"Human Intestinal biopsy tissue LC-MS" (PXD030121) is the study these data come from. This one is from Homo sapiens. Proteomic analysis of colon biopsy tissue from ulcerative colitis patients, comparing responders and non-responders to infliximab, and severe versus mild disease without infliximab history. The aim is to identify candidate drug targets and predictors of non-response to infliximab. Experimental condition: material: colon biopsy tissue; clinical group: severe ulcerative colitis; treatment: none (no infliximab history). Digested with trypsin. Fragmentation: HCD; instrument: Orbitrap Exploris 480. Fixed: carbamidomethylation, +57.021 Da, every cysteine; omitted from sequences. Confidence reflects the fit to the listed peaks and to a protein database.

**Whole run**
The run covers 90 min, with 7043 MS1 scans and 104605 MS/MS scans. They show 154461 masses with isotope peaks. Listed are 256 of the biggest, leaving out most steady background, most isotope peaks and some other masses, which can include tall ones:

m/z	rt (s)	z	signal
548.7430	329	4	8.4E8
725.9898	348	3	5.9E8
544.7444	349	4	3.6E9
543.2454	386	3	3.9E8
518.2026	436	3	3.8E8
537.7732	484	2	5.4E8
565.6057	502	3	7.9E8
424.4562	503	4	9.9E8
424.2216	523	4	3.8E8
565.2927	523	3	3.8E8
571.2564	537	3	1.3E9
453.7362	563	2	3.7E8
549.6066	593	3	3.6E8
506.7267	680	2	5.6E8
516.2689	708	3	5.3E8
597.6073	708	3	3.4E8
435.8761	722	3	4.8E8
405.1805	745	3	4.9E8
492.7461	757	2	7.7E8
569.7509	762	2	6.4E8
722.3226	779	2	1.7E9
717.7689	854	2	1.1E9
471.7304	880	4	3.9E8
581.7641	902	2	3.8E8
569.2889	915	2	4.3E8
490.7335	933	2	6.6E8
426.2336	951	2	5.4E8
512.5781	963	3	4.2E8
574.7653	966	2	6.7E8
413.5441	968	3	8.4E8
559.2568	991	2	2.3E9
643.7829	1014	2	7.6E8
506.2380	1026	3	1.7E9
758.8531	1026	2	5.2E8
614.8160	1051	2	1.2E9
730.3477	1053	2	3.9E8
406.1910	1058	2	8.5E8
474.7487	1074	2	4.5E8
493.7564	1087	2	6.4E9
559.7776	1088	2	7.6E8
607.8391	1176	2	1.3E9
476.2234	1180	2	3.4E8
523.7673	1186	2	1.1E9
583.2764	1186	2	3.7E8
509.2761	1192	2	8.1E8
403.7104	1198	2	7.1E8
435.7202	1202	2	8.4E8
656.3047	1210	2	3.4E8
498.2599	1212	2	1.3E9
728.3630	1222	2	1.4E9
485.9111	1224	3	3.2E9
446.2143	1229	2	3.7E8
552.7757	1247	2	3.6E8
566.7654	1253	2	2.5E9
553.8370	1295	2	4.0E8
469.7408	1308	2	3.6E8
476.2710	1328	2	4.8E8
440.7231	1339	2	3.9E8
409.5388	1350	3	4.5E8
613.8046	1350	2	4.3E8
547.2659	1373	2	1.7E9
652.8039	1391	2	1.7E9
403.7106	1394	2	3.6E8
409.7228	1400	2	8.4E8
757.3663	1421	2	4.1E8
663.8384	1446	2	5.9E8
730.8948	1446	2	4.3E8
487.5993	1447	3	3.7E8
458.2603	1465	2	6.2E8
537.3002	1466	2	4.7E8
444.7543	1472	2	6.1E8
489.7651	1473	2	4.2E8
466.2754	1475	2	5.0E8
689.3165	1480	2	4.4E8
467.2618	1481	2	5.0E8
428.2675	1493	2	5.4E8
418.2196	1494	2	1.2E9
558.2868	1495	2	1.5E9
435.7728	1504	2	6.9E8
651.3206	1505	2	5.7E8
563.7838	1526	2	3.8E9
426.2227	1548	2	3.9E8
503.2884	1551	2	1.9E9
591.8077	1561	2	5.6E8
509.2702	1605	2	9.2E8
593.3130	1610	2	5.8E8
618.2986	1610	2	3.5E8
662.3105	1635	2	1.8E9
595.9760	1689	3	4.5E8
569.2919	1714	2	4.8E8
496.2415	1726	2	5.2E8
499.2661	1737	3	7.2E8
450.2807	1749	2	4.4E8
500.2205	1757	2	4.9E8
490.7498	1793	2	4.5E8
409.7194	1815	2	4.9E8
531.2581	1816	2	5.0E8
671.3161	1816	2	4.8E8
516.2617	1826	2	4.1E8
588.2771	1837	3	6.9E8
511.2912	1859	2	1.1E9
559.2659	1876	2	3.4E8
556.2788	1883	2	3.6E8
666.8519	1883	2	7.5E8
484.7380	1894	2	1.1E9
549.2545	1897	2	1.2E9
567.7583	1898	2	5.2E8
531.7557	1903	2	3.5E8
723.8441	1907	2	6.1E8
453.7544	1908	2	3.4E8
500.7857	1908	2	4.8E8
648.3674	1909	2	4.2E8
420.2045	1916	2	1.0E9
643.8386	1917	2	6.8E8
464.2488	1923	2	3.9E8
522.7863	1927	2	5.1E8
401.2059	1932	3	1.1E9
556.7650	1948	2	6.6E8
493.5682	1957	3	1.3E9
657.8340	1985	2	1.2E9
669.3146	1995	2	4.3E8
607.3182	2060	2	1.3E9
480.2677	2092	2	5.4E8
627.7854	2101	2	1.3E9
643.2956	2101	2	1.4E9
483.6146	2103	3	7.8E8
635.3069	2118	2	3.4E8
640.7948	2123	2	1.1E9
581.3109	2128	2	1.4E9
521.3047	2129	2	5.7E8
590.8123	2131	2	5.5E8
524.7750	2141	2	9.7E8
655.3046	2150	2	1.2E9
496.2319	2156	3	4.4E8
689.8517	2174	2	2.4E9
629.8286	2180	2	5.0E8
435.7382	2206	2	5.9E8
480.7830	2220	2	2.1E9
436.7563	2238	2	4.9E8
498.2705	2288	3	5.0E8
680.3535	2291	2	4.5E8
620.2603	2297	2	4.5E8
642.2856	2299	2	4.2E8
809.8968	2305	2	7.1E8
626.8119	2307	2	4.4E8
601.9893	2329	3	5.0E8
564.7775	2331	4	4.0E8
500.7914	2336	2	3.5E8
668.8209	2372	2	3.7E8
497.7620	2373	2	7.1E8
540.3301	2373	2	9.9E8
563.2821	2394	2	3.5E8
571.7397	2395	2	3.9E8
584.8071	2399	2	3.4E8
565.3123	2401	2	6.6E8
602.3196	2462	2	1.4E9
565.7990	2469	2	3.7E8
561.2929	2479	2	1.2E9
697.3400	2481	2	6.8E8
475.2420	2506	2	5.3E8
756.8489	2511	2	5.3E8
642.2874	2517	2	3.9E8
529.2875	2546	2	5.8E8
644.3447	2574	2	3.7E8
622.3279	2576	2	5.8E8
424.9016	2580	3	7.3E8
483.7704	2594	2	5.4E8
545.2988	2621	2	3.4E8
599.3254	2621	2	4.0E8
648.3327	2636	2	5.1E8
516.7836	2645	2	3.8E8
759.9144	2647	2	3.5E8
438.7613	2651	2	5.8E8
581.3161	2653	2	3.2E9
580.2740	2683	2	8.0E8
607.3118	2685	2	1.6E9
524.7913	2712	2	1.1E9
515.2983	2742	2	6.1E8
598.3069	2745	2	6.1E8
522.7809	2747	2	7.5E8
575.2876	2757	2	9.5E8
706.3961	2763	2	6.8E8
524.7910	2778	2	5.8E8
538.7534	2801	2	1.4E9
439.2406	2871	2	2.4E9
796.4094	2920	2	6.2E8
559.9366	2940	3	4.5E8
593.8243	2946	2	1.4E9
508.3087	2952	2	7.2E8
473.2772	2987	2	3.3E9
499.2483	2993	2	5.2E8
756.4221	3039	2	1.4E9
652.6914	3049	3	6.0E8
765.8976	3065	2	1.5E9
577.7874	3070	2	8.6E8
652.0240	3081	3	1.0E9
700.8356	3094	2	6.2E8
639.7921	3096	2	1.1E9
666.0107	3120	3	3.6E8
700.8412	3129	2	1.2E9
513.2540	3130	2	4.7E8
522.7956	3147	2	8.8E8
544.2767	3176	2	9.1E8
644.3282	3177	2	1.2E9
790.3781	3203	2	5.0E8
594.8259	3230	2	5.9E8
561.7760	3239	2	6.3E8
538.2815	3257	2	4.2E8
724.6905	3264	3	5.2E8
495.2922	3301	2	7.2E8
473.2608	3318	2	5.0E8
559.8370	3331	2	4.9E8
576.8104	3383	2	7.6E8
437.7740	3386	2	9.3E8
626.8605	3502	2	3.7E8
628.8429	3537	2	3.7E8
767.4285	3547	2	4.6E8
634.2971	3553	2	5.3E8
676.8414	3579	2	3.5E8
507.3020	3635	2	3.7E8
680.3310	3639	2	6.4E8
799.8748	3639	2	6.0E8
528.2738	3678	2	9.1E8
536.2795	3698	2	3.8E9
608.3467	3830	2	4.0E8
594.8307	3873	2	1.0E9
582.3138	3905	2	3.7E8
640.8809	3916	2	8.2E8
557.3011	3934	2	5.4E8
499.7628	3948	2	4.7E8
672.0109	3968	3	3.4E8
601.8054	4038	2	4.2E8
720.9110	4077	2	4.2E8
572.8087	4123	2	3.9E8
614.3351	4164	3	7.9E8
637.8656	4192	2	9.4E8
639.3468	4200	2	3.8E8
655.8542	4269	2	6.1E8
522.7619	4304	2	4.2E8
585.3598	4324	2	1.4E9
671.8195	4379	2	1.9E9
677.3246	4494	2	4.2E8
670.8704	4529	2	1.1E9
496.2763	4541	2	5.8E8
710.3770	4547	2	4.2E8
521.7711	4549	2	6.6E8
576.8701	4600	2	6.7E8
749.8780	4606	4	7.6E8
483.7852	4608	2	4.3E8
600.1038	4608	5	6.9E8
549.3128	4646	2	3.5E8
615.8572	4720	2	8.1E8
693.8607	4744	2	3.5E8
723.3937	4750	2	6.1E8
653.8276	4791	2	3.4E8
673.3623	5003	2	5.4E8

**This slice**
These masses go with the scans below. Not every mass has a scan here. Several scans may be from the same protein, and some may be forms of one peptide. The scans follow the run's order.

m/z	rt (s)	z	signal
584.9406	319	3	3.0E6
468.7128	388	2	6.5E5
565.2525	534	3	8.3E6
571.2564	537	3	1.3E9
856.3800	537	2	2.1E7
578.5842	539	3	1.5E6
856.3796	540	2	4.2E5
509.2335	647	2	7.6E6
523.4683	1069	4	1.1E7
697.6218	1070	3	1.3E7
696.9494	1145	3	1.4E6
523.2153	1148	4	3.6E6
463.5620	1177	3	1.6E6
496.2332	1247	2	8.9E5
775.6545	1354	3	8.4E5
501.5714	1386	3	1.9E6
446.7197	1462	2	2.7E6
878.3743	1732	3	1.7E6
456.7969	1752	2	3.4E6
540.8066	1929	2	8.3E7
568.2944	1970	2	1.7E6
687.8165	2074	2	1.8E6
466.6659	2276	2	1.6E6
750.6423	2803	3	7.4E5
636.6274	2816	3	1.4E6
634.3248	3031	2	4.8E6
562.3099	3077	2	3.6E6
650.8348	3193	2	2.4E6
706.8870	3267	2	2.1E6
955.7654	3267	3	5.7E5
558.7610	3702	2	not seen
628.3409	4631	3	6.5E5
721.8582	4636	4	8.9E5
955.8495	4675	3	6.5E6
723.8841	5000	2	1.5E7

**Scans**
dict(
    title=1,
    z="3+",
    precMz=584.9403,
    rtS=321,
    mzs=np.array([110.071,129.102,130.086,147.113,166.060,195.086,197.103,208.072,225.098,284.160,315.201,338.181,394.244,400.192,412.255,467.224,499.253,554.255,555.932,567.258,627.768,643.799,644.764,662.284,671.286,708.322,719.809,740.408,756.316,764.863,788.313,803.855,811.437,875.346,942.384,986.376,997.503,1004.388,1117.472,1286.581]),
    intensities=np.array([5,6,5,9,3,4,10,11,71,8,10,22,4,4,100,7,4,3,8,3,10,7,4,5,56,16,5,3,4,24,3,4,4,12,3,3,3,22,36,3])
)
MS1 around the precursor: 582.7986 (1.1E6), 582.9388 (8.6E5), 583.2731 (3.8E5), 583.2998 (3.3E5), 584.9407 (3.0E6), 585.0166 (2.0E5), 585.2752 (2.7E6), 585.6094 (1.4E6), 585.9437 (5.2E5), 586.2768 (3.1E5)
Peak labels:
147.11 y1 +K
315.20 y3 +PA
412.26 y4 +P
740.41 y7 +GRD
811.44 y8 +A
997.50 y10 +GE
499.25 y10++
643.80 y13++ +SSD
708.32 y14++ +E
764.86 y15++ +L
555.93 y16+++ +H
225.10 b2 +SH
338.18 b3 +L
467.22 b4 +E
554.26 b5 +S
756.32 b7 +SD
942.38 b9 +GE
671.29 b13++
719.81 b14++ +P
803.86 b16++ +PA
129.10 y1-H2O
130.09 y1-NH3
394.24 y4-H2O
662.28 b13-H2O++
197.10 a2
400.19 AGRD internal
110.07 imm H
Assignment: SHLESSDGEAGRDPPAK
Certainty: confident

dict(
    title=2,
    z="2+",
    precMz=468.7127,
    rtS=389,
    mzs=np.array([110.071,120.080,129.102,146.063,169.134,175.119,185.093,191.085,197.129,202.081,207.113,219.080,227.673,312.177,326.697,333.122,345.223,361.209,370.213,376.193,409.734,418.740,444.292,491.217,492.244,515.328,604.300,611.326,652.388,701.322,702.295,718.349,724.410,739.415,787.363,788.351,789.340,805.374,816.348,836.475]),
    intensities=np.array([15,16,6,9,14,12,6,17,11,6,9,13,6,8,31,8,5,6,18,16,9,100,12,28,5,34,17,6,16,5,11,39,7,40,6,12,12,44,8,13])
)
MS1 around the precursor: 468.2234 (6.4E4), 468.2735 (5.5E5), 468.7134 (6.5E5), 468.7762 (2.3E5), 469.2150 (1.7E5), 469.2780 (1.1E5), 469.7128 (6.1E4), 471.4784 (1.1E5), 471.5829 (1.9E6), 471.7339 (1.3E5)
Peak labels:
175.12 y1 +R
604.30 y5
718.35 y6 +N
805.37 y7 +S
219.08 b2 +MS
333.12 b3 +N
701.32 y6-NH3
787.36 y7-H2O
788.35 y7-NH3
191.09 a2
Assignment: MSNTQAER
Certainty: fairly confident
Another precursor seems to contribute: VPSHAVVAR (2+, m/z 468.27): b2 197.13, y3 345.22, y4 444.29, y5 515.33, y6 652.39, y7 739.42, y8 836.48

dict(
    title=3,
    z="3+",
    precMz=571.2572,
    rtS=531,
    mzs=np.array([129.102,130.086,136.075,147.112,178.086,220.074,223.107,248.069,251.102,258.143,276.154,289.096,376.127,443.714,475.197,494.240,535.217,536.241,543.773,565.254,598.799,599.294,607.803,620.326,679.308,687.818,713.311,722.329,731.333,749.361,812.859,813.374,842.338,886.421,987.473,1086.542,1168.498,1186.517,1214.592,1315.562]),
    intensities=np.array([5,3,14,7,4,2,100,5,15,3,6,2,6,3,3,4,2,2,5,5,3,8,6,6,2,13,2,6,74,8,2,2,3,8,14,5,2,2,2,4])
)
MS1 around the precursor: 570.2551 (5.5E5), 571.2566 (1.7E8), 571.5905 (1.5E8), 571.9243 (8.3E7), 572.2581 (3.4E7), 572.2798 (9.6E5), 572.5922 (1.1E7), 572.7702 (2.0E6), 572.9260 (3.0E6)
Peak labels:
147.11 y1 +K
276.15 y2 +E
620.33 y6
749.36 y7 +E
886.42 y8 +H
443.71 y8++
987.47 y9 +T
494.24 y9++
1086.54 y10 +V
543.77 y10++
1214.59 y11 +Q
607.80 y11++
687.82 y12++ +C
731.33 y13++ +S
812.86 y14++ +Y
251.10 b2 +SY
129.10 y1-H2O
130.09 y1-NH3
258.14 y2-H2O
598.80 y11-H2O++
599.29 y11-NH3++
679.31 y12-NH3++
722.33 y13-H2O++
223.11 a2
565.25 precursor-H2O+++
220.07 SC-CO internal
248.07 SC internal
289.10 CQ internal
376.13 SCQ internal
475.20 SCQV internal
136.08 imm Y
Assignment: SYSCQVTHEGSTVEK
Certainty: confident

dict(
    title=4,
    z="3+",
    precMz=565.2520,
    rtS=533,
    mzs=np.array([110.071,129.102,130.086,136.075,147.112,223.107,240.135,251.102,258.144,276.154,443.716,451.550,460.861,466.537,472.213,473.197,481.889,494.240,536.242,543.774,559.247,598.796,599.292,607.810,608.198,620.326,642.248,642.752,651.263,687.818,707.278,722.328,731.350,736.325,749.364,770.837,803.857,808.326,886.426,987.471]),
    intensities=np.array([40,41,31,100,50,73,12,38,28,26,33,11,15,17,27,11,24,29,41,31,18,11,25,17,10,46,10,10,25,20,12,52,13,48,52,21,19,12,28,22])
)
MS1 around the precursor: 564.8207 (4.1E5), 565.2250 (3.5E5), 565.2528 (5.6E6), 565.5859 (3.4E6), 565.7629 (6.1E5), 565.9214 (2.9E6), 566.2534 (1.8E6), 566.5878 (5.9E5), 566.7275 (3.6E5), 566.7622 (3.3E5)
Relative to scan 3, this peptide measures about 18.02 Da lighter. Recurring here: that scan's y7, y8, y8++, y9, y9++, y10++, y11++ and y12++. Shifted by that mass, divided by the ion's charge: scan 3's y13++ to 722.33, y14++ to 803.86.
Peak labels:
147.11 y1 +K
276.15 y2 +E
620.33 y6
749.36 y7 +E
886.43 y8 +H
443.72 y8++
987.47 y9 +T
494.24 y9++
543.77 y10++ +V
607.81 y11++ +Q
687.82 y12++ +C
722.33 y13++ +S[-18.0106]
481.89 y13+++
803.86 y14++ +Y
536.24 y14+++
251.10 b2 +SY
707.28 b6
808.33 b7 +T
473.20 b8++ +H
129.10 y1-H2O
130.09 y1-NH3
258.14 y2-H2O
731.35 y7-H2O
598.80 y11-H2O++
599.29 y11-NH3++
651.26 b12-H2O++
223.11 a2
559.25 precursor-H2O+++
110.07 imm H
136.08 imm Y
Assignment: SYS[-18.0106]CQVTHEGSTVEK
Certainty: fairly confident

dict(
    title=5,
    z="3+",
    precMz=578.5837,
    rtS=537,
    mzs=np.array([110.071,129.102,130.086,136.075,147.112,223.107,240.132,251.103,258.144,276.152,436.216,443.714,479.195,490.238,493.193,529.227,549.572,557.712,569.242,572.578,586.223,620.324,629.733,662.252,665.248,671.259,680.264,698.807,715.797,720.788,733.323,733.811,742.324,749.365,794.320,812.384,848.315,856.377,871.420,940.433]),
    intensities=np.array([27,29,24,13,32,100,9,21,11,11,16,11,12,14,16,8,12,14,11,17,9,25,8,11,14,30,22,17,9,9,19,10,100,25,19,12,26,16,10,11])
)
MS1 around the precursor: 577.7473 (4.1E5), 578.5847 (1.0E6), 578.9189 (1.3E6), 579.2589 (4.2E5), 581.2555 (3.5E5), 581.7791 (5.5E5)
Peak labels: no assignments
Assignment: not identified

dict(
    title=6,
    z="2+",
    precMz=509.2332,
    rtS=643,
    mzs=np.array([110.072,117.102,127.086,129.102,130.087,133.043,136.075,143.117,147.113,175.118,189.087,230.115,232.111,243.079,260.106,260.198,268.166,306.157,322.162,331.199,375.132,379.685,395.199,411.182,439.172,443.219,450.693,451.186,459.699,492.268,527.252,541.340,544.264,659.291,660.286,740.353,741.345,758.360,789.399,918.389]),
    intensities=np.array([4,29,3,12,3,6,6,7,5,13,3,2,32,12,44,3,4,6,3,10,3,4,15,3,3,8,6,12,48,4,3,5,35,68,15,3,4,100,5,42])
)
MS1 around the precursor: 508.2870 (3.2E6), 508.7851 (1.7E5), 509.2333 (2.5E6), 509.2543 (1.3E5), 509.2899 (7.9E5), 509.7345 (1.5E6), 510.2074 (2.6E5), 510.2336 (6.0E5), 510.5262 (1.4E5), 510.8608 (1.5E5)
Peak labels:
175.12 y1 +R
306.16 y2 +M
443.22 y3 +H
544.26 y4 +T
659.29 y5 +D
758.36 y6 +V
379.69 y6++
918.39 y7 +C
459.70 y7++
260.11 b2 +VC
740.35 y6-H2O
450.69 y7-H2O++
451.19 y7-NH3++
232.11 a2
375.13 CVD internal
110.07 imm H
133.04 imm C(cam)
Assignment: VCVDTHMR
Certainty: confident

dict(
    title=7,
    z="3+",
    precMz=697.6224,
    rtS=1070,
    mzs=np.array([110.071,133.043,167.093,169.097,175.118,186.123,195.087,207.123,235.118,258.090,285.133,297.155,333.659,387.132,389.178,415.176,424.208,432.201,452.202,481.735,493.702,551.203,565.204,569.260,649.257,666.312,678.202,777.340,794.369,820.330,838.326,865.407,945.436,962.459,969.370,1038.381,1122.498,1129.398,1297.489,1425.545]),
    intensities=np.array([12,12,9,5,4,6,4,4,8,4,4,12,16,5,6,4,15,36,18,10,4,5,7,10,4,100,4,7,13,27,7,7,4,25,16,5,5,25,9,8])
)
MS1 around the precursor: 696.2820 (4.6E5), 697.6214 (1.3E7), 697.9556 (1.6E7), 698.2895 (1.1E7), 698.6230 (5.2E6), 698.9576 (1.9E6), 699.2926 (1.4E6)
Peak labels:
175.12 y1 +R
432.20 y3 +PC
569.26 y4 +H
285.13 y4++
666.31 y5 +P
333.66 y5++
794.37 y6 +Q
865.41 y7 +A
962.46 y8 +P
481.74 y8++
1122.50 y9 +C
820.33 y13++
452.20 b4
838.33 b7 +PCE
969.37 b8 +M
1129.40 b9 +C
565.20 b9++
1297.49 b11 +PA
1425.55 b12 +Q
415.18 y3-NH3
777.34 y6-NH3
389.18 y6-NH3++
945.44 y8-NH3
424.21 a4
167.09 GH-CO internal
169.10 PA internal
195.09 GH internal
207.12 HP-CO internal
235.12 HP internal
258.09 PC internal
297.16 PAQ internal
387.13 PCE internal
678.20 PCEMC internal
110.07 imm H
133.04 imm C(cam)
Assignment: AWGHPCEMCPAQPHPCR
Certainty: confident

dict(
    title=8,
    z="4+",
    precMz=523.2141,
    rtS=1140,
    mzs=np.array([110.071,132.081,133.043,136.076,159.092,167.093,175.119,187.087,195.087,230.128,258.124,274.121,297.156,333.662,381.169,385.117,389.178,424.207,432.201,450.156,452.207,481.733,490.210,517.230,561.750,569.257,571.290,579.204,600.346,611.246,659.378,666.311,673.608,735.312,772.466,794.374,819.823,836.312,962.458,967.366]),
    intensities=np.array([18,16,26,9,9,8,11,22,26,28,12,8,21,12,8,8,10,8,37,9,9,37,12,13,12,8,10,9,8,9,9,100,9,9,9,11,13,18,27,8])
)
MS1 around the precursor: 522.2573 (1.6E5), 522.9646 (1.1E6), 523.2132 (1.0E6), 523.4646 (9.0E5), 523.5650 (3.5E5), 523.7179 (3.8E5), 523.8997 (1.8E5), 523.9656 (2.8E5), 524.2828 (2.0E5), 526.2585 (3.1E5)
Peak labels: no assignments
Assignment: none found

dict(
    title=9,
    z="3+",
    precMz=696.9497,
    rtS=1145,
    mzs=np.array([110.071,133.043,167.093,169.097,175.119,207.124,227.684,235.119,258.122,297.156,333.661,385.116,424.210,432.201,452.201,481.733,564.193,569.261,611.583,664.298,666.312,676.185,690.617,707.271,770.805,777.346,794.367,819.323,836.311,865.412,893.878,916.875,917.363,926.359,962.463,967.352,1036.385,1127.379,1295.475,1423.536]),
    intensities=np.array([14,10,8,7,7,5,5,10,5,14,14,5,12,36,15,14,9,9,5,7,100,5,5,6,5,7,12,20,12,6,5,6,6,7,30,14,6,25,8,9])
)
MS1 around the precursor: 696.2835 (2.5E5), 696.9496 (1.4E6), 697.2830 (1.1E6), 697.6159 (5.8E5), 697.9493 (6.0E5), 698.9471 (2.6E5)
Relative to scan 7, the neutral mass is about 2.02 Da lighter. Recurring here: scan 7's y3, y4, y5, y5++, y6, y7, y8 and y8++. Shifted by that mass, divided by the ion's charge: that scan's b7 to 836.31, b8 to 967.35, b9 to 1127.38, b9++ to 564.19, b11 to 1295.48.
Peak labels:
175.12 y1 +R
432.20 y3 +PC
569.26 y4 +H
666.31 y5 +P
333.66 y5++
794.37 y6 +Q
865.41 y7 +A
962.46 y8 +P
481.73 y8++
819.32 y13++
258.12 b2 +AW
452.20 b4 +GH
836.31 b7 +P[+15.9949]CE[-18.0106]
967.35 b8 +M
1127.38 b9 +C
564.19 b9++
1295.48 b11 +PA
1423.54 b12 +Q
777.35 y6-NH3
707.27 b6-H2O
424.21 a4
169.10 PA internal
207.12 PH-CO internal
235.12 PH internal
297.16 PAQ internal
385.12 P[+15.9949]CE[-18.0106] internal
676.19 P[+15.9949]CE[-18.0106]MC internal
110.07 imm H
133.04 imm C(cam)
Assignment: AWGHP[+15.9949]CE[-18.0106]MCPAQPHPCR
Certainty: leaning
Next best: AWGHPCE[-18.0106]M[+15.9949]CPAQPHPCR (doubtful)
Too few site-determining ions to place the modification firmly.

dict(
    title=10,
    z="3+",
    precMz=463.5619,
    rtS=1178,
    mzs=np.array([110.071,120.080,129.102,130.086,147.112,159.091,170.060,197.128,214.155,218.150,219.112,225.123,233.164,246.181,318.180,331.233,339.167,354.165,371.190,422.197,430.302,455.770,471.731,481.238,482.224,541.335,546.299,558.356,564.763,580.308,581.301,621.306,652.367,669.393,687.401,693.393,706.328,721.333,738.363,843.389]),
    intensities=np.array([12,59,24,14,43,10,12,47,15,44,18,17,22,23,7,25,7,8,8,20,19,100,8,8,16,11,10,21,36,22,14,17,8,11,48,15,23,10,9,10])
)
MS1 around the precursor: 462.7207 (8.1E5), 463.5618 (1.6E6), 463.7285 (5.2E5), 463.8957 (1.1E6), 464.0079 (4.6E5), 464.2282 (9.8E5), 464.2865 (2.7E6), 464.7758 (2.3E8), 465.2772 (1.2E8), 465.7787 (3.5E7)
Peak labels:
706.33 y6
471.73 y8++ +VH
564.76 y10++ +GE
621.31 y11++ +L
318.18 b3 +FLG
546.30 b5 +EV
843.39 b7 +HC
422.20 b7++
233.16 a2
110.07 imm H
120.08 imm F
Assignment: FLGEVHCGTNVR
Certainty: confident

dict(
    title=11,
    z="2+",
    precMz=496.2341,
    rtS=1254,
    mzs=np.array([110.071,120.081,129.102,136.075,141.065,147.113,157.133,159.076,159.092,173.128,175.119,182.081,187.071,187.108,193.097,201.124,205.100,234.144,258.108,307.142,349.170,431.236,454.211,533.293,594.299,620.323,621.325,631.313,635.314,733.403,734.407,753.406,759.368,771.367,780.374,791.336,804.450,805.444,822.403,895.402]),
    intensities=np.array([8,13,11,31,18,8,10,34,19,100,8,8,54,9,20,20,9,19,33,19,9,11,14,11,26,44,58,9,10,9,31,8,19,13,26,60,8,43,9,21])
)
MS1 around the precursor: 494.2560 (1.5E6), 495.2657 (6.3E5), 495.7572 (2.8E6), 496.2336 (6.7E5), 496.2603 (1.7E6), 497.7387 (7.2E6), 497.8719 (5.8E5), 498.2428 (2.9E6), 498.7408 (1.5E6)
Peak labels:
147.11 y1 +K
307.14 y2 +C
454.21 y3 +F
791.34 y6 +SSY
201.12 b2 +TV
129.10 y1-H2O
173.13 a2
120.08 imm F
136.08 imm Y
Assignment: TVSSYFCK
Certainty: fairly confident

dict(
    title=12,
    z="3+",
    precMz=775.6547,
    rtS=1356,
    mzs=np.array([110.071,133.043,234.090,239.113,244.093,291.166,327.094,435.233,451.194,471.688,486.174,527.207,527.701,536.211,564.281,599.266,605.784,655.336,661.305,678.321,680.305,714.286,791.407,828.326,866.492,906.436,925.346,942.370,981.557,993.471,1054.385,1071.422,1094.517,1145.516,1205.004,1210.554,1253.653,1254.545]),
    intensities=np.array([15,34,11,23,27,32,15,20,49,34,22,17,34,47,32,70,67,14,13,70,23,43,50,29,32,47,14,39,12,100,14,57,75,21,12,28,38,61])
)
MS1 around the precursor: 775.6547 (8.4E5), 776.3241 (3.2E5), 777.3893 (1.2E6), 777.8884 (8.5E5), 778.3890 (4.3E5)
Peak labels:
291.17 y3 +GSK
451.19 y4 +C
564.28 y5 +L
678.32 y6 +N
791.41 y7 +I
906.44 y8 +D
993.47 y9 +S
1094.52 y10 +T
1254.55 y11 +C
239.11 b2 +HT
486.17 b4 +SC
599.27 b5 +I
714.29 b6 +D
828.33 b7 +N
942.37 b8 +N
471.69 b8++
1071.42 b9 +E
536.21 b9++
661.31 y6-NH3
925.35 b8-NH3
1054.39 b9-NH3
527.21 b9-H2O++
527.70 b9-NH3++
244.09 NE internal
110.07 imm H
133.04 imm C(cam)
Assignment: HTSCIDNNECTSDINLCGSK
Certainty: confident

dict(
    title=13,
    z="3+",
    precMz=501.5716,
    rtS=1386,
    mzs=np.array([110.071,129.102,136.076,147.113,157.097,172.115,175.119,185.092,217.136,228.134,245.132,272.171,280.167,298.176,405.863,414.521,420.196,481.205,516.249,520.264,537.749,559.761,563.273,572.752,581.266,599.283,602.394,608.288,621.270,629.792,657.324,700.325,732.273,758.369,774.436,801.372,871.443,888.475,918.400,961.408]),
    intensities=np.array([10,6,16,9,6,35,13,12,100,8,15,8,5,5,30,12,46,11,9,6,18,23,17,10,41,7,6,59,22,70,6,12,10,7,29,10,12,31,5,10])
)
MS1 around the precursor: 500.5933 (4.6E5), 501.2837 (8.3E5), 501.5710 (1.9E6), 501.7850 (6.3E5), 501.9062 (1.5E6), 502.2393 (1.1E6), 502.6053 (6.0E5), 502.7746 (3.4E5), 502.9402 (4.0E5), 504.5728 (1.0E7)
Peak labels:
175.12 y1 +R
563.27 y4 +GK[+43.0058]C
700.33 y5 +H
801.37 y6 +T
961.41 y7 +C
481.21 y7++
537.75 y8++ +L
581.27 y9++ +S
629.79 y10++ +P
420.20 y10+++
245.13 b2 +MI
572.75 y9-NH3++
217.14 a2
157.10 PS-CO internal
185.09 PS internal
280.17 IPS-H2O internal
298.18 IPS internal
110.07 imm H
Assignment: MIPSLCTHGK[+43.0058]CR
Certainty: fairly confident

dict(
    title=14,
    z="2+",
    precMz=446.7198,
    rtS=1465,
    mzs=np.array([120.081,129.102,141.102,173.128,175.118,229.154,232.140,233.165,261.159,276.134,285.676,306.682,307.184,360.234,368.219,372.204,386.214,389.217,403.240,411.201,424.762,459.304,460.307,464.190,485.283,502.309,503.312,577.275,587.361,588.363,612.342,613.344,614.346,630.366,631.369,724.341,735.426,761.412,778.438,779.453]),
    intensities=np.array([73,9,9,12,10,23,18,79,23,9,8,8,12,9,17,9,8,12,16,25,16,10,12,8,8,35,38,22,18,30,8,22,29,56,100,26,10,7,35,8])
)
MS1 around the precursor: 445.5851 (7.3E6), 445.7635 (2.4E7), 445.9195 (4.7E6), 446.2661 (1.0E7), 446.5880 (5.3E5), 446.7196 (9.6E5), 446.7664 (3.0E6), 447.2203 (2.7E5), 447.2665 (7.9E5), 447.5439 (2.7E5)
Peak labels:
175.12 y1 +R
464.19 y3 +CE
577.28 y4 +L
724.34 y5 +F
411.20 y6++ +P
141.10 a2
120.08 imm F
Assignment: APFLCER
Certainty: confident

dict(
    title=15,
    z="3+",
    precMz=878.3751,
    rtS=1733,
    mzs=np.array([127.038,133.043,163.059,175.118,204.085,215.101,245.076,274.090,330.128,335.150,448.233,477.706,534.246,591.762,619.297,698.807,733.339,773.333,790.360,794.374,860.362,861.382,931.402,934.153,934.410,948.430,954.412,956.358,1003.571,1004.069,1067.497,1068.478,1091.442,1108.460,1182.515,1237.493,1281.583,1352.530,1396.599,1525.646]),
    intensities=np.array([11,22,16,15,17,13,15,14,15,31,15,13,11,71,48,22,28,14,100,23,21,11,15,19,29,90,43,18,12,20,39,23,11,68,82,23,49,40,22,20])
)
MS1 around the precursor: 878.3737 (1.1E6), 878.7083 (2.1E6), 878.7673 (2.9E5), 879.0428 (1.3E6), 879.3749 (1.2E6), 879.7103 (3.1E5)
Peak labels:
175.12 y1 +R
335.15 y2 +C
448.23 y3 +L
619.30 y5 +GN
733.34 y6 +N
790.36 y7 +G
948.43 y9 +AS
1108.46 y10 +C
1237.49 y11 +E
1352.53 y12 +D
794.37 b7
954.41 b8 +C
477.71 b8++
1067.50 b9 +I
534.25 b9++
1182.52 b10 +D
591.76 b10++
1281.58 b11 +V
1396.60 b12 +D
698.81 b12++
1525.65 b13 +E
773.33 y7-NH3
860.36 y8-NH3
931.40 y9-NH3
1091.44 y10-NH3
215.10 DV internal
245.08 DE internal
330.13 DVD internal
133.04 imm C(cam)
Assignment: ILSHNNDCIDVDECASGNGNLCR
Certainty: confident

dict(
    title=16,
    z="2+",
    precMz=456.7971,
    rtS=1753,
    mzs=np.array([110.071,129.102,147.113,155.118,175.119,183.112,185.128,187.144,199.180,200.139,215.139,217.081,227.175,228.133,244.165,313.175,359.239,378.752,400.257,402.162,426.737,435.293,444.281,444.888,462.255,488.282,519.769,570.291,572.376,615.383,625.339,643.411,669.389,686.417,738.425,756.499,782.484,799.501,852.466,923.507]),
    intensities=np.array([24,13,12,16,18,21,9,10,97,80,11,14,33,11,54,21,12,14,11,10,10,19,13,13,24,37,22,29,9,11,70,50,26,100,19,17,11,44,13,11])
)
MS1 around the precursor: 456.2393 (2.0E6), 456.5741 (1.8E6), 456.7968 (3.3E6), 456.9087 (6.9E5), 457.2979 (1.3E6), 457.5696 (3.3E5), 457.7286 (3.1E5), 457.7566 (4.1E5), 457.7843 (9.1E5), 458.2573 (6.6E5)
Peak labels:
147.11 y1 +K
244.17 y2 +P
444.28 y4 +SL
615.38 y5 +K[+43.0058]
686.42 y6 +A
799.50 y7 +L
400.26 y7++
227.18 b2 +IL
129.10 y1-H2O
669.39 y6-NH3
199.18 a2
Assignment: ILAK[+43.0058]SLPK
Certainty: fairly confident

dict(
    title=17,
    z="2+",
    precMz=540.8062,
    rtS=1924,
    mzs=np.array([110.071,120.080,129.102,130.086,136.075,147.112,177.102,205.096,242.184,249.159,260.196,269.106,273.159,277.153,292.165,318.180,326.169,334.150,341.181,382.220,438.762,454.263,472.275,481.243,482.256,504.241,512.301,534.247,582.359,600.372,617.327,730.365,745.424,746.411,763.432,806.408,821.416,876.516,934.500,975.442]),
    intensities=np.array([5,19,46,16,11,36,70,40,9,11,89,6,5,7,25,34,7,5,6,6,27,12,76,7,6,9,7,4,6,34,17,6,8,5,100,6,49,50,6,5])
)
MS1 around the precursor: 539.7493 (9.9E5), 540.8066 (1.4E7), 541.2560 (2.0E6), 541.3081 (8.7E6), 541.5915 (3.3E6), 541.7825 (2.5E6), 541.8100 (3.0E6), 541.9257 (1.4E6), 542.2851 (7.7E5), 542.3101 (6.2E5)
Peak labels:
147.11 y1 +K
260.20 y2 +L
472.28 y4 +PD
600.37 y5 +K
763.43 y6 +Y
382.22 y6++
876.52 y7 +I
438.76 y7++
512.30 y8++ +F
205.10 b2 +GF
318.18 b3 +I
481.24 b4 +Y
821.42 b7 +KPD
934.50 b8 +L
129.10 y1-H2O
130.09 y1-NH3
242.18 y2-H2O
454.26 y4-H2O
582.36 y5-H2O
745.42 y6-H2O
746.41 y6-NH3
177.10 a2
249.16 IY-CO internal
277.15 IY internal
292.17 YK internal
326.17 PDL internal
341.18 KPD internal
504.24 YKPD internal
120.08 imm F
136.08 imm Y
Assignment: GFIYKPDLK
Certainty: confident

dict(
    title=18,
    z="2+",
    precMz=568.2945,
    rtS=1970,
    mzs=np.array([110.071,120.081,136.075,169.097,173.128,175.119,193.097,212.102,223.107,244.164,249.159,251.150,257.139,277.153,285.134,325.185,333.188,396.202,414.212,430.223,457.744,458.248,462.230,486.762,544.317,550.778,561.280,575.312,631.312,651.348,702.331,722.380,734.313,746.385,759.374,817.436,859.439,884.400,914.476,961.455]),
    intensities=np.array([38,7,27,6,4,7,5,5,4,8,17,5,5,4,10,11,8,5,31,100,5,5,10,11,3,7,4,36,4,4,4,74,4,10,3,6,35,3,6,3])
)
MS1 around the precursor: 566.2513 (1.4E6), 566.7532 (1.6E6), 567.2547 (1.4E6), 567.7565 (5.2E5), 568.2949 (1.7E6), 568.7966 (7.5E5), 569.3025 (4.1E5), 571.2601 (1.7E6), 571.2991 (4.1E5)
Peak labels:
175.12 y1 +R
333.19 y3 +GT
462.23 y4 +E
575.31 y5 +L
722.38 y6 +F
859.44 y7 +H
430.22 y7++
486.76 y8++ +L
277.15 b2 +YL
414.21 b3 +H
561.28 b4 +F
223.11 y4-NH3++
396.20 b3-H2O
249.16 a2
251.15 LH internal
257.14 HF-CO internal
285.13 HF internal
110.07 imm H
120.08 imm F
136.08 imm Y
Assignment: YLHFLEGTR
Certainty: confident

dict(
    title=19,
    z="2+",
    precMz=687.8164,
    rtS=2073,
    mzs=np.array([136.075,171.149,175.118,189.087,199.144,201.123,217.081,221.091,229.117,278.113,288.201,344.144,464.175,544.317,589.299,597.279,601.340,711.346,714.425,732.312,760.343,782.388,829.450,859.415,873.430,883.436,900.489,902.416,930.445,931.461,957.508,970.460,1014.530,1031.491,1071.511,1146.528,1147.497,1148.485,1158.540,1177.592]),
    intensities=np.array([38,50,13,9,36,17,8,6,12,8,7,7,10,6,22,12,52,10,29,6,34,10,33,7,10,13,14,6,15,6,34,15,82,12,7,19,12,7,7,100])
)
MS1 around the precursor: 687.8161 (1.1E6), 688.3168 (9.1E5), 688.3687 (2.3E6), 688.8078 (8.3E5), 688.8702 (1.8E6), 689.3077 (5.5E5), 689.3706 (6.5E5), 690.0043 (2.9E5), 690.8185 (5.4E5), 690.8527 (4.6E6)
Peak labels:
175.12 y1 +R
288.20 y2 +L
711.35 y5 +YME
782.39 y6 +A
883.44 y7 +T
970.46 y8 +S
1071.51 y9 +T
1158.54 y10 +S
217.08 b2 +DT
189.09 a2
136.08 imm Y
Assignment: DTSTSTAYMELR
Certainty: confident

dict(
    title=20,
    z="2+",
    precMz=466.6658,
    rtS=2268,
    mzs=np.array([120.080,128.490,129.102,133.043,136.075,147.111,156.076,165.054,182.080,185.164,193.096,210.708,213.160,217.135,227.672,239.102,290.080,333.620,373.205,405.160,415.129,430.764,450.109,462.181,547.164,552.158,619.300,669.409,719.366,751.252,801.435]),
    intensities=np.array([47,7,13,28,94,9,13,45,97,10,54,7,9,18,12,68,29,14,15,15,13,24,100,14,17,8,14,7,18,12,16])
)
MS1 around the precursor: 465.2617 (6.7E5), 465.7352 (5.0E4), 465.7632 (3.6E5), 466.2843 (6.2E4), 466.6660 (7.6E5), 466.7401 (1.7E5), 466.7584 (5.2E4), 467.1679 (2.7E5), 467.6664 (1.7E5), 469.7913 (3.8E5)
Peak labels:
182.08 y1 +Y
239.10 y2 +G
290.08 b2 +CE
450.11 b3 +C
547.16 b4 +P
751.25 b6 +FG
133.04 a1
405.16 CPF internal
462.18 CPFG internal
120.08 imm F
136.08 imm Y
Assignment: CECPFGY
Certainty: confident

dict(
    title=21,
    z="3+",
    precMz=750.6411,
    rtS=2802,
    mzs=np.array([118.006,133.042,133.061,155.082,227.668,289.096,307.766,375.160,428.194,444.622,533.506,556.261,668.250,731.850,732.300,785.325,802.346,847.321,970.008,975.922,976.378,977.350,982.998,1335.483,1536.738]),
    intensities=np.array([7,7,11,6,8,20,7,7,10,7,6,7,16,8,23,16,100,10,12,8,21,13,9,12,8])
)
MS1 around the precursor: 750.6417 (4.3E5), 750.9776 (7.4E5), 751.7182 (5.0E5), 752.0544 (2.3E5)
Peak labels:
133.06 y1 +N
375.16 y4 +QGG
802.35 y8
732.30 b7
847.32 b8 +D
976.38 b9 +E
1335.48 b12 +CQA
785.33 y8-NH3
155.08 PG internal
289.10 CQ internal
428.19 PGLC internal
133.04 imm C(cam)
Assignment: TGACQDVDECQAIPGLCQGGN
Certainty: leaning
Next best: TGACQDVDECQAIPGICQGGN (doubtful)
Mass alone cannot separate the I and L versions.

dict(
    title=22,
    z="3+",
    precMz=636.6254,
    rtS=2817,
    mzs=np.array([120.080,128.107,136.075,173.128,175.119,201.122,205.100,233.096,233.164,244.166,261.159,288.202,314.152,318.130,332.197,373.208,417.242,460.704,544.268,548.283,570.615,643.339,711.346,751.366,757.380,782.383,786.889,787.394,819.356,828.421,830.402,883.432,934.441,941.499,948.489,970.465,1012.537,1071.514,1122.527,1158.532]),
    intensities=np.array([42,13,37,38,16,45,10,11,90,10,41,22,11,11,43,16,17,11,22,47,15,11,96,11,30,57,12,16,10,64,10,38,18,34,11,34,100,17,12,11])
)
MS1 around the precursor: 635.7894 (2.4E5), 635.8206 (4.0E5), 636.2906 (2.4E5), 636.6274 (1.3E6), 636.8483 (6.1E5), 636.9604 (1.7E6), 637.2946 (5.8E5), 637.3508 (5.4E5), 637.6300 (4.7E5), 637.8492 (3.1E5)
Compared with scan 19, the neutral mass is about 533.24 Da heavier. Recurring here: scan 19's y1, y2, y5, y6, y7, y8, y9 and y10.
Peak labels:
175.12 y1 +R
288.20 y2 +L
417.24 y3 +E
548.28 y4 +M
711.35 y5 +Y
782.38 y6 +A
883.43 y7 +T
970.47 y8 +S
1071.51 y9 +T
1158.53 y10 +S
201.12 b2 +VT
314.15 b3-H2O
819.36 b8-H2O
173.13 a2
205.10 TM-CO internal
233.10 TM internal
318.13 TTD internal
136.08 imm Y
Assignment: VTMTTDTSTSTAYMELR
Certainty: confident
Another precursor seems to contribute: FIALANVGNPEK (2+, m/z 636.85): b2 261.16, b3 332.20, y3 373.21, y5 544.27, y6 643.34, y7 757.38, y8 828.42, y9 941.50, y10 1012.54

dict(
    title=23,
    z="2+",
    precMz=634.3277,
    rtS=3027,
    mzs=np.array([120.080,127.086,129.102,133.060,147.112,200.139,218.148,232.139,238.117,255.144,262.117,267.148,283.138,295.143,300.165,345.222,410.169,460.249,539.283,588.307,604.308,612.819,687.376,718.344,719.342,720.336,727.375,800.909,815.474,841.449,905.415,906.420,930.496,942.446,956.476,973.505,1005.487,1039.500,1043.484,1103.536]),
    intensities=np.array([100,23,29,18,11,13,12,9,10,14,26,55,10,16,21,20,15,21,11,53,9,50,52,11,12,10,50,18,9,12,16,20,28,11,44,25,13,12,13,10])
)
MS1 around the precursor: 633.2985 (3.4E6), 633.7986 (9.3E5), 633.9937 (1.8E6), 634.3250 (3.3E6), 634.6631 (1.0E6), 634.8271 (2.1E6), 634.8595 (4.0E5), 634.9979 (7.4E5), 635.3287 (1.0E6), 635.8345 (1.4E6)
Peak labels:
232.14 y2 +GR
345.22 y3 +L
460.25 y4 +D
588.31 y5 +Q
687.38 y6 +V
973.51 y8 +DK[+43.0058]
295.14 b2 +FF
410.17 b3 +D
841.45 y7-NH3
956.48 y8-NH3
1103.54 y9-NH3
905.42 b7-H2O
267.15 a2
120.08 imm F
Assignment: FFDK[+43.0058]VQDLGR
Certainty: fairly confident

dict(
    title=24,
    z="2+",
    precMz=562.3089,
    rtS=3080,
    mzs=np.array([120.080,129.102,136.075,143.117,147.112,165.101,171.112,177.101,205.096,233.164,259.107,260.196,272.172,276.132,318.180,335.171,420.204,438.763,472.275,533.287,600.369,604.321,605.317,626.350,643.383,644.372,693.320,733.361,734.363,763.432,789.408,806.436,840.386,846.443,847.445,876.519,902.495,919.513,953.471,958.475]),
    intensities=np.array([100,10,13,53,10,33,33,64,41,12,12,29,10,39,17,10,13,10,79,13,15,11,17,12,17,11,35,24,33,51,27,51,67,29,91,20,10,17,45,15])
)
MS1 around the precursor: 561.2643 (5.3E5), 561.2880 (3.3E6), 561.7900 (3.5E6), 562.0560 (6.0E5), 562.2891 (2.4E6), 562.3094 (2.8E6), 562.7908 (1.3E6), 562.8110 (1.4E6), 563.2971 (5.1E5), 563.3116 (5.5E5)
Relative to scan 17, this peptide measures about 43.01 Da heavier. Shared peaks include scan 17's b2, b3, y1, y2 and y4. Shifted by that mass: that scan's y6 to 806.44, y7 to 919.51.
Peak labels:
147.11 y1 +K
260.20 y2 +L
472.28 y4 +PD
806.44 y6 +YK[+43.0058]
919.51 y7 +I
205.10 b2 +GF
318.18 b3 +I
129.10 y1-H2O
626.35 y5-NH3
789.41 y6-NH3
902.50 y7-NH3
177.10 a2
335.17 YK[+43.0058] internal
120.08 imm F
136.08 imm Y
Assignment: GFIYK[+43.0058]PDLK
Certainty: fairly confident

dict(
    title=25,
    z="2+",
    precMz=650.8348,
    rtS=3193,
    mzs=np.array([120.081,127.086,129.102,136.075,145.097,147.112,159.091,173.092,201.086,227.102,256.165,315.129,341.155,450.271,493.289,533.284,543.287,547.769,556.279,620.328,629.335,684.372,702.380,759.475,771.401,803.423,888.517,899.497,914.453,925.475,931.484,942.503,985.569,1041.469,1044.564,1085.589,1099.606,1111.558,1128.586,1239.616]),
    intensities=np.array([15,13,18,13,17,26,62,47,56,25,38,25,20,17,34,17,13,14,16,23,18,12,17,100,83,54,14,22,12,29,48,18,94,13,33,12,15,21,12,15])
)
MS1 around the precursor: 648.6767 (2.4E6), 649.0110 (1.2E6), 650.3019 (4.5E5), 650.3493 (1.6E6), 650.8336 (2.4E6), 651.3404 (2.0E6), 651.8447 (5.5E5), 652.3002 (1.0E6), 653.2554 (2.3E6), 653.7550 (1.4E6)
Peak labels:
147.11 y1 +K
684.37 y5
771.40 y6 +S
942.50 y7 +K[+43.0058]
1128.59 y8 +W
173.09 b2 +AT
1041.47 b8
129.10 y1-H2O
925.48 y7-NH3
1111.56 y8-NH3
556.28 y8-NH3++
145.10 a2
120.08 imm F
136.08 imm Y
159.09 imm W
Assignment: ATWK[+43.0058]SNYFLK
Certainty: fairly confident

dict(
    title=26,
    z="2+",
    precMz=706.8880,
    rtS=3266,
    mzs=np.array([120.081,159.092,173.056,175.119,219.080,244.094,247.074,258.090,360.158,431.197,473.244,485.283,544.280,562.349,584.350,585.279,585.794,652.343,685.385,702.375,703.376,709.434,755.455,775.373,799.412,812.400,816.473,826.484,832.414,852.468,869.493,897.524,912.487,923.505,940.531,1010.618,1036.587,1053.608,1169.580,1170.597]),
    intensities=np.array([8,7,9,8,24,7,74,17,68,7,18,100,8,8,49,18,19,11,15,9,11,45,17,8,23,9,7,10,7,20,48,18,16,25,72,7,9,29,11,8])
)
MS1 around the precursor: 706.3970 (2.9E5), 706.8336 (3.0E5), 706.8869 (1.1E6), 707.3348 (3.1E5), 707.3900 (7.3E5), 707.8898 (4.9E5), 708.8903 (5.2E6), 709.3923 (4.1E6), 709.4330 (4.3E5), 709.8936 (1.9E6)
Peak labels:
175.12 y1 +R
485.28 y5
584.35 y6 +V
755.46 y7 +K[+43.0058]
869.49 y8 +N
940.53 y9 +A
1053.61 y10 +L
247.07 b2 +DM
360.16 b3 +L
473.24 b4 +L
544.28 b5 +A
852.47 y8-NH3
923.51 y9-NH3
1036.59 y10-NH3
812.40 b7-NH3
219.08 a2
Assignment: DMLLANK[+43.0058]VPAAAR
Certainty: fairly confident

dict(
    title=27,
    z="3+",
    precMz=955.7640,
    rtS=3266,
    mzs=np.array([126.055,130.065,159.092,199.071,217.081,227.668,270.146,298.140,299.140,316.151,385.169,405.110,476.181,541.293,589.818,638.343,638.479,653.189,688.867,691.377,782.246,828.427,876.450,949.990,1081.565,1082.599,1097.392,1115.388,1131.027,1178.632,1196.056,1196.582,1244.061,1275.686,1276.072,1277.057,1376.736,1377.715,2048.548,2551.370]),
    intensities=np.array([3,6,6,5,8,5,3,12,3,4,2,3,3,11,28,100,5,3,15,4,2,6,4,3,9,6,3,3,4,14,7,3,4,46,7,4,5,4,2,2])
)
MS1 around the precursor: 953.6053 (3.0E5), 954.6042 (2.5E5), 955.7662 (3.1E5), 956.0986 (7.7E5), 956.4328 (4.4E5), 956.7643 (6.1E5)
Peak labels:
691.38 y6
828.43 y7 +H
1081.57 y10 +PGV
541.29 y10++
1178.63 y11 +P
589.82 y11++
1275.69 y12 +P
638.34 y12++
1376.74 y13 +T
688.87 y13++
1131.03 y20++
217.08 b2 +DT
316.15 b3 +V
476.18 b4 +C
1115.39 b9
199.07 b2-H2O
298.14 b3-H2O
1097.39 b9-H2O
405.11 CED internal
159.09 imm W
Assignment: DTVCEDM[+15.9949]TFSTWTPPPGVHSQTLSR
Certainty: fairly confident

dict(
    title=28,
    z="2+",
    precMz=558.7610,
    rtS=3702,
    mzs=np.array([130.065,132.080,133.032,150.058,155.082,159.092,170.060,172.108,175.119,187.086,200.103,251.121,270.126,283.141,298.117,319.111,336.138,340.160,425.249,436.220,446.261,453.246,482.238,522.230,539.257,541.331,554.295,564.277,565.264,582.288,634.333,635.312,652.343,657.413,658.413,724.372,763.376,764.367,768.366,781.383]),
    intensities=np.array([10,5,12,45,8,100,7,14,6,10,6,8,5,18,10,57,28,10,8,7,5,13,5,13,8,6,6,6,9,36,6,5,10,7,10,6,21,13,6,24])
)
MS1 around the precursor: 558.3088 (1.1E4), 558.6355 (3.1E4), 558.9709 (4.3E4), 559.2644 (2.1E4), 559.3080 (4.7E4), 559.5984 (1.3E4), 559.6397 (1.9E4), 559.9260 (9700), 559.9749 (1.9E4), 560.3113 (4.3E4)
Peak labels:
150.06 y1 +M
336.14 y2 +W
200.10 b2 +QA
482.24 b5 +PGQ
539.26 b6 +G
652.34 b7 +L
781.38 b8 +E
522.23 b6-NH3
634.33 b7-H2O
635.31 b7-NH3
763.38 b8-H2O
172.11 a2
155.08 PG internal
283.14 PGQ internal
340.16 PGQG internal
453.25 PGQGL internal
582.29 PGQGLE internal
159.09 imm W
Assignment: QAPGQGLEWM
Certainty: confident

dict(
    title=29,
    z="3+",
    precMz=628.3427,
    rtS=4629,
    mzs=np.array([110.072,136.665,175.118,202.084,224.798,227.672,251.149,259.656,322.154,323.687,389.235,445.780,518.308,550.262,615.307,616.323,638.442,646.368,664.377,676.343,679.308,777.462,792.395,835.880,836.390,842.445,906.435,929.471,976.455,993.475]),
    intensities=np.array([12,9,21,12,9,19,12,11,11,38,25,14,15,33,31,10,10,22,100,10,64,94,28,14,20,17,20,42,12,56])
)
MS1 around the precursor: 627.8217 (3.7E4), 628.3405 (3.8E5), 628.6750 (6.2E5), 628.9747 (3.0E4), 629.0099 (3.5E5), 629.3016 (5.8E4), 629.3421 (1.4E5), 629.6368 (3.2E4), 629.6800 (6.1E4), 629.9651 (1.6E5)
Peak labels:
175.12 y1 +R
322.15 y2 +M[+15.9949]
550.26 y4 +DI
679.31 y5 +E
792.40 y6 +L
906.44 y7 +N
993.48 y8 +S
251.15 b2 +HL
664.38 b6
777.46 b7 +L
389.24 b7++
445.78 b8++ +L
615.31 y5-CH4SO
929.47 y8-CH4SO
976.46 y8-NH3
518.31 b5-H2O
259.66 b5-H2O++
646.37 b6-H2O
323.69 b6-H2O++
202.08 SN internal
110.07 imm H
Assignment: HLIATQLLSNLEDIM[+15.9949]R
Certainty: fairly confident

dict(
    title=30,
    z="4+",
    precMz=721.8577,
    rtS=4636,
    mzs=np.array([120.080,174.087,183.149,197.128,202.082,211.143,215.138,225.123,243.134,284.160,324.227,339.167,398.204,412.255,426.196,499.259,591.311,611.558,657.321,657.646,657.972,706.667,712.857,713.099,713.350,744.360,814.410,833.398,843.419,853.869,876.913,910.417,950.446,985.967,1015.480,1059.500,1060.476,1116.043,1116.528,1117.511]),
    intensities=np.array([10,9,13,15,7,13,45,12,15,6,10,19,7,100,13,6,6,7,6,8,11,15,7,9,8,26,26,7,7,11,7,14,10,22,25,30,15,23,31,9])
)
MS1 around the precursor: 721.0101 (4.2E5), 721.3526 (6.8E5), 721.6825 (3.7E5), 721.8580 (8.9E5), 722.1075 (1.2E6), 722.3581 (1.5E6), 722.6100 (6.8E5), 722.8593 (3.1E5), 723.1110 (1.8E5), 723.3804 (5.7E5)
Peak labels:
412.26 y4
499.26 y10++
833.40 y16++
876.91 y17++ +S
950.45 y18++ +F
985.97 y19++ +A
657.65 y19+++
1059.50 y20++ +F
706.67 y20+++
1116.04 y21++ +L
744.36 y21+++
814.41 y23+++ +PI
243.13 b2 +EL
225.12 b2-H2O
339.17 b3-H2O
426.20 b4-H2O
215.14 a2
174.09 NS-CO internal
183.15 PI-CO internal
202.08 NS internal
211.14 PI internal
324.23 PIL internal
120.08 imm F
Assignment: ELNSPILFAFSHLESSDGEAGRDPPAK
Certainty: fairly confident

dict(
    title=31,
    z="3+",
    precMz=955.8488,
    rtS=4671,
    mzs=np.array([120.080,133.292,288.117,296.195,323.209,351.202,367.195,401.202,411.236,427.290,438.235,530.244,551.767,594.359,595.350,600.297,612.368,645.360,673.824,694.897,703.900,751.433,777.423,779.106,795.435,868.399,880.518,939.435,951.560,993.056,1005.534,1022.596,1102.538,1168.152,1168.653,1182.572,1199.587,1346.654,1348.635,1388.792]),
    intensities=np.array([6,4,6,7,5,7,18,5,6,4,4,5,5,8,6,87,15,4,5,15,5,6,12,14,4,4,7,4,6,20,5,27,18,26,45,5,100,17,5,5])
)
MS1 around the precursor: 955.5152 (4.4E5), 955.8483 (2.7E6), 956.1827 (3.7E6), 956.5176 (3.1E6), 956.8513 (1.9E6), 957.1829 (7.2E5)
Peak labels:
1102.54 y10
551.77 y10++
1199.59 y11 +P
600.30 y11++
1346.65 y12 +F
673.82 y12++
703.90 b14++
1182.57 y11-NH3
1388.79 b14-H2O
694.90 b14-H2O++
751.43 b15-H2O++
411.24 GQPK internal
120.08 imm F
Assignment: VTVLGQPKANPTVTLFPPSSEELQANK
Certainty: tentative

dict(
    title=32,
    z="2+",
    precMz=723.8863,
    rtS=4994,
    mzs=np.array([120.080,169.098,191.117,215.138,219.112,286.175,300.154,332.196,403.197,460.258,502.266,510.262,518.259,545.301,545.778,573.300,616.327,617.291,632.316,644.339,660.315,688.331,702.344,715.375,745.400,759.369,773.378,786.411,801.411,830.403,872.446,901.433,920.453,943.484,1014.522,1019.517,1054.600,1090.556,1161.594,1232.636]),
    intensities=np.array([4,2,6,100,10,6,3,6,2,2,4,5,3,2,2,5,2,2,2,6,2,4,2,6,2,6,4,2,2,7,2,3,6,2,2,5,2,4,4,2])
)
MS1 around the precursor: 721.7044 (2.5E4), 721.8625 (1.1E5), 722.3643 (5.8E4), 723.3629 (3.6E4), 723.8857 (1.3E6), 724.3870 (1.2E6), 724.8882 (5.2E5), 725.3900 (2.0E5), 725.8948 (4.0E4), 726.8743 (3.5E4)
Peak labels:
215.14 y2 +PV
286.18 y3 +A
219.11 b2 +AF
332.20 b3 +L
518.26 b5 +AD
702.34 b7 +PS
773.38 b8 +A
920.45 b9 +F
1019.52 b10 +V
1090.56 b11 +A
1161.59 b12 +A
1232.64 b13 +A
191.12 a2
715.38 precursor-NH3++
169.10 AP internal
300.15 LAD internal
403.20 PSAF internal
502.27 PSAFV internal
573.30 PSAFVA internal
120.08 imm F
Assignment: AFLADPSAFVAAAPV
Certainty: confident

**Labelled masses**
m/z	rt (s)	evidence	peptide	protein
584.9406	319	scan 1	SHLESSDGEAGRDPPAK	ADGRE5
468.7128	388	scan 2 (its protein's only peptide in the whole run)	MSNTQAER	S100A7 (or a close relative) (rests on one peptide)
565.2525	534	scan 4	SYS[-18.0106]CQVTHEGSTVEK	Immunoglobulin lambda-1 light chain (P0DOX8) (or a close relative)
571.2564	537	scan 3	SYSCQVTHEGSTVEK	Immunoglobulin lambda-1 light chain (P0DOX8) (or a close relative)
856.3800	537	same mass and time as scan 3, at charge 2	SYSCQVTHEGSTVEK	Immunoglobulin lambda-1 light chain (P0DOX8) (or a close relative)
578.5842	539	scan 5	not assigned	-
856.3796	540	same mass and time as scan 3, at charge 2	SYSCQVTHEGSTVEK	Immunoglobulin lambda-1 light chain (P0DOX8) (or a close relative)
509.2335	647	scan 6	VCVDTHMR	FBN1 (or a close relative)
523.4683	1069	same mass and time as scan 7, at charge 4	AWGHPCEMCPAQPHPCR	FBN1
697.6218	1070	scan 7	AWGHPCEMCPAQPHPCR	FBN1
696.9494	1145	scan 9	AWGHP[+15.9949]CE[-18.0106]MCPAQPHPCR (site uncertain)	FBN1
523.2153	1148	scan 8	not assigned	-
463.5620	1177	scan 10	FLGEVHCGTNVR	PADI2
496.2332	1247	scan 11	TVSSYFCK	FBN1
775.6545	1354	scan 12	HTSCIDNNECTSDINLCGSK	FBN1
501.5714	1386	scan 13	MIPSLCTHGK[+43.0058]CR	FBN1
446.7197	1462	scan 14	APFLCER	TXNDC9
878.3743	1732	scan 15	ILSHNNDCIDVDECASGNGNLCR	FBN1
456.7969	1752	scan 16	ILAK[+43.0058]SLPK	ADGRE5
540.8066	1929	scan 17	GFIYKPDLK	FBN1
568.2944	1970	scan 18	YLHFLEGTR	ST6GALNAC1
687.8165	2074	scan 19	DTSTSTAYMELR	IGHV1-18
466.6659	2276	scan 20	CECPFGY	FBN1 (or a close relative)
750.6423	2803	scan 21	TGACQDVDECQAIPGLCQGGN (I or L uncertain)	FBN1 (or a close relative)
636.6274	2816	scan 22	VTMTTDTSTSTAYMELR	IGHV1-18
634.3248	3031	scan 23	FFDK[+43.0058]VQDLGR	ADGRE5 (or a close relative)
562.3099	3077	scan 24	GFIYK[+43.0058]PDLK	FBN1
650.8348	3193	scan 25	ATWK[+43.0058]SNYFLK	RPLP0 (or a close relative)
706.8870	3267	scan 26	DMLLANK[+43.0058]VPAAAR	RPLP0 (or a close relative)
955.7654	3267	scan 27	DTVCEDM[+15.9949]TFSTWTPPPGVHSQTLSR	ADGRE5 (or a close relative)
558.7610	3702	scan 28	QAPGQGLEWM	IGHV1-18 (or a close relative)
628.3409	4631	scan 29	HLIATQLLSNLEDIM[+15.9949]R	ADGRE5
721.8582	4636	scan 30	ELNSPILFAFSHLESSDGEAGRDPPAK	ADGRE5
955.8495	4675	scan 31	VTVLGQPKANPTVTLFPPSSEELQANK (uncertain)	Immunoglobulin lambda-1 light chain (P0DOX8) (or a close relative), if the peptide is right
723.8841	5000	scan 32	AFLADPSAFVAAAPV	RPLP0 (or a close relative)

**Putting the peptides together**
- Scans 1, 16, 23, 27, 29 and 30: 6 peptides of Adhesion G protein-coupled receptor E5 (ADGRE5, P48960). These scans cover residues 253-287, 324-347 and 457-483 of its 835 residues. 2 of the peptides could also come from a close relative.
- Scans 6, 7, 9, 11, 12, 13, 15, 17, 20, 21 and 24: 9 peptides of Fibrillin-1 (FBN1, P35555). These scans cover residues 216-232, 241-261, 307-314, 651-658, 795-803, 1034-1045, 1921-1943, 2151-2157 and 2519-2538 of its 2871 residues. 3 of the peptides could also come from a close relative.
- Scans 19, 22 and 28: 3 peptides of Immunoglobulin heavy variable 1-18 (IGHV1-18, A0A0C4DH31). These scans cover residues 58-67 and 87-103 of its 117 residues. 1 of the peptides could also come from a close relative.
- Scans 25, 26 and 32: 3 peptides of Large ribosomal subunit protein uL10 (RPLP0, P05388). These scans cover residues 7-16, 100-112 and 267-281 of its 317 residues. Each could also come from a close relative.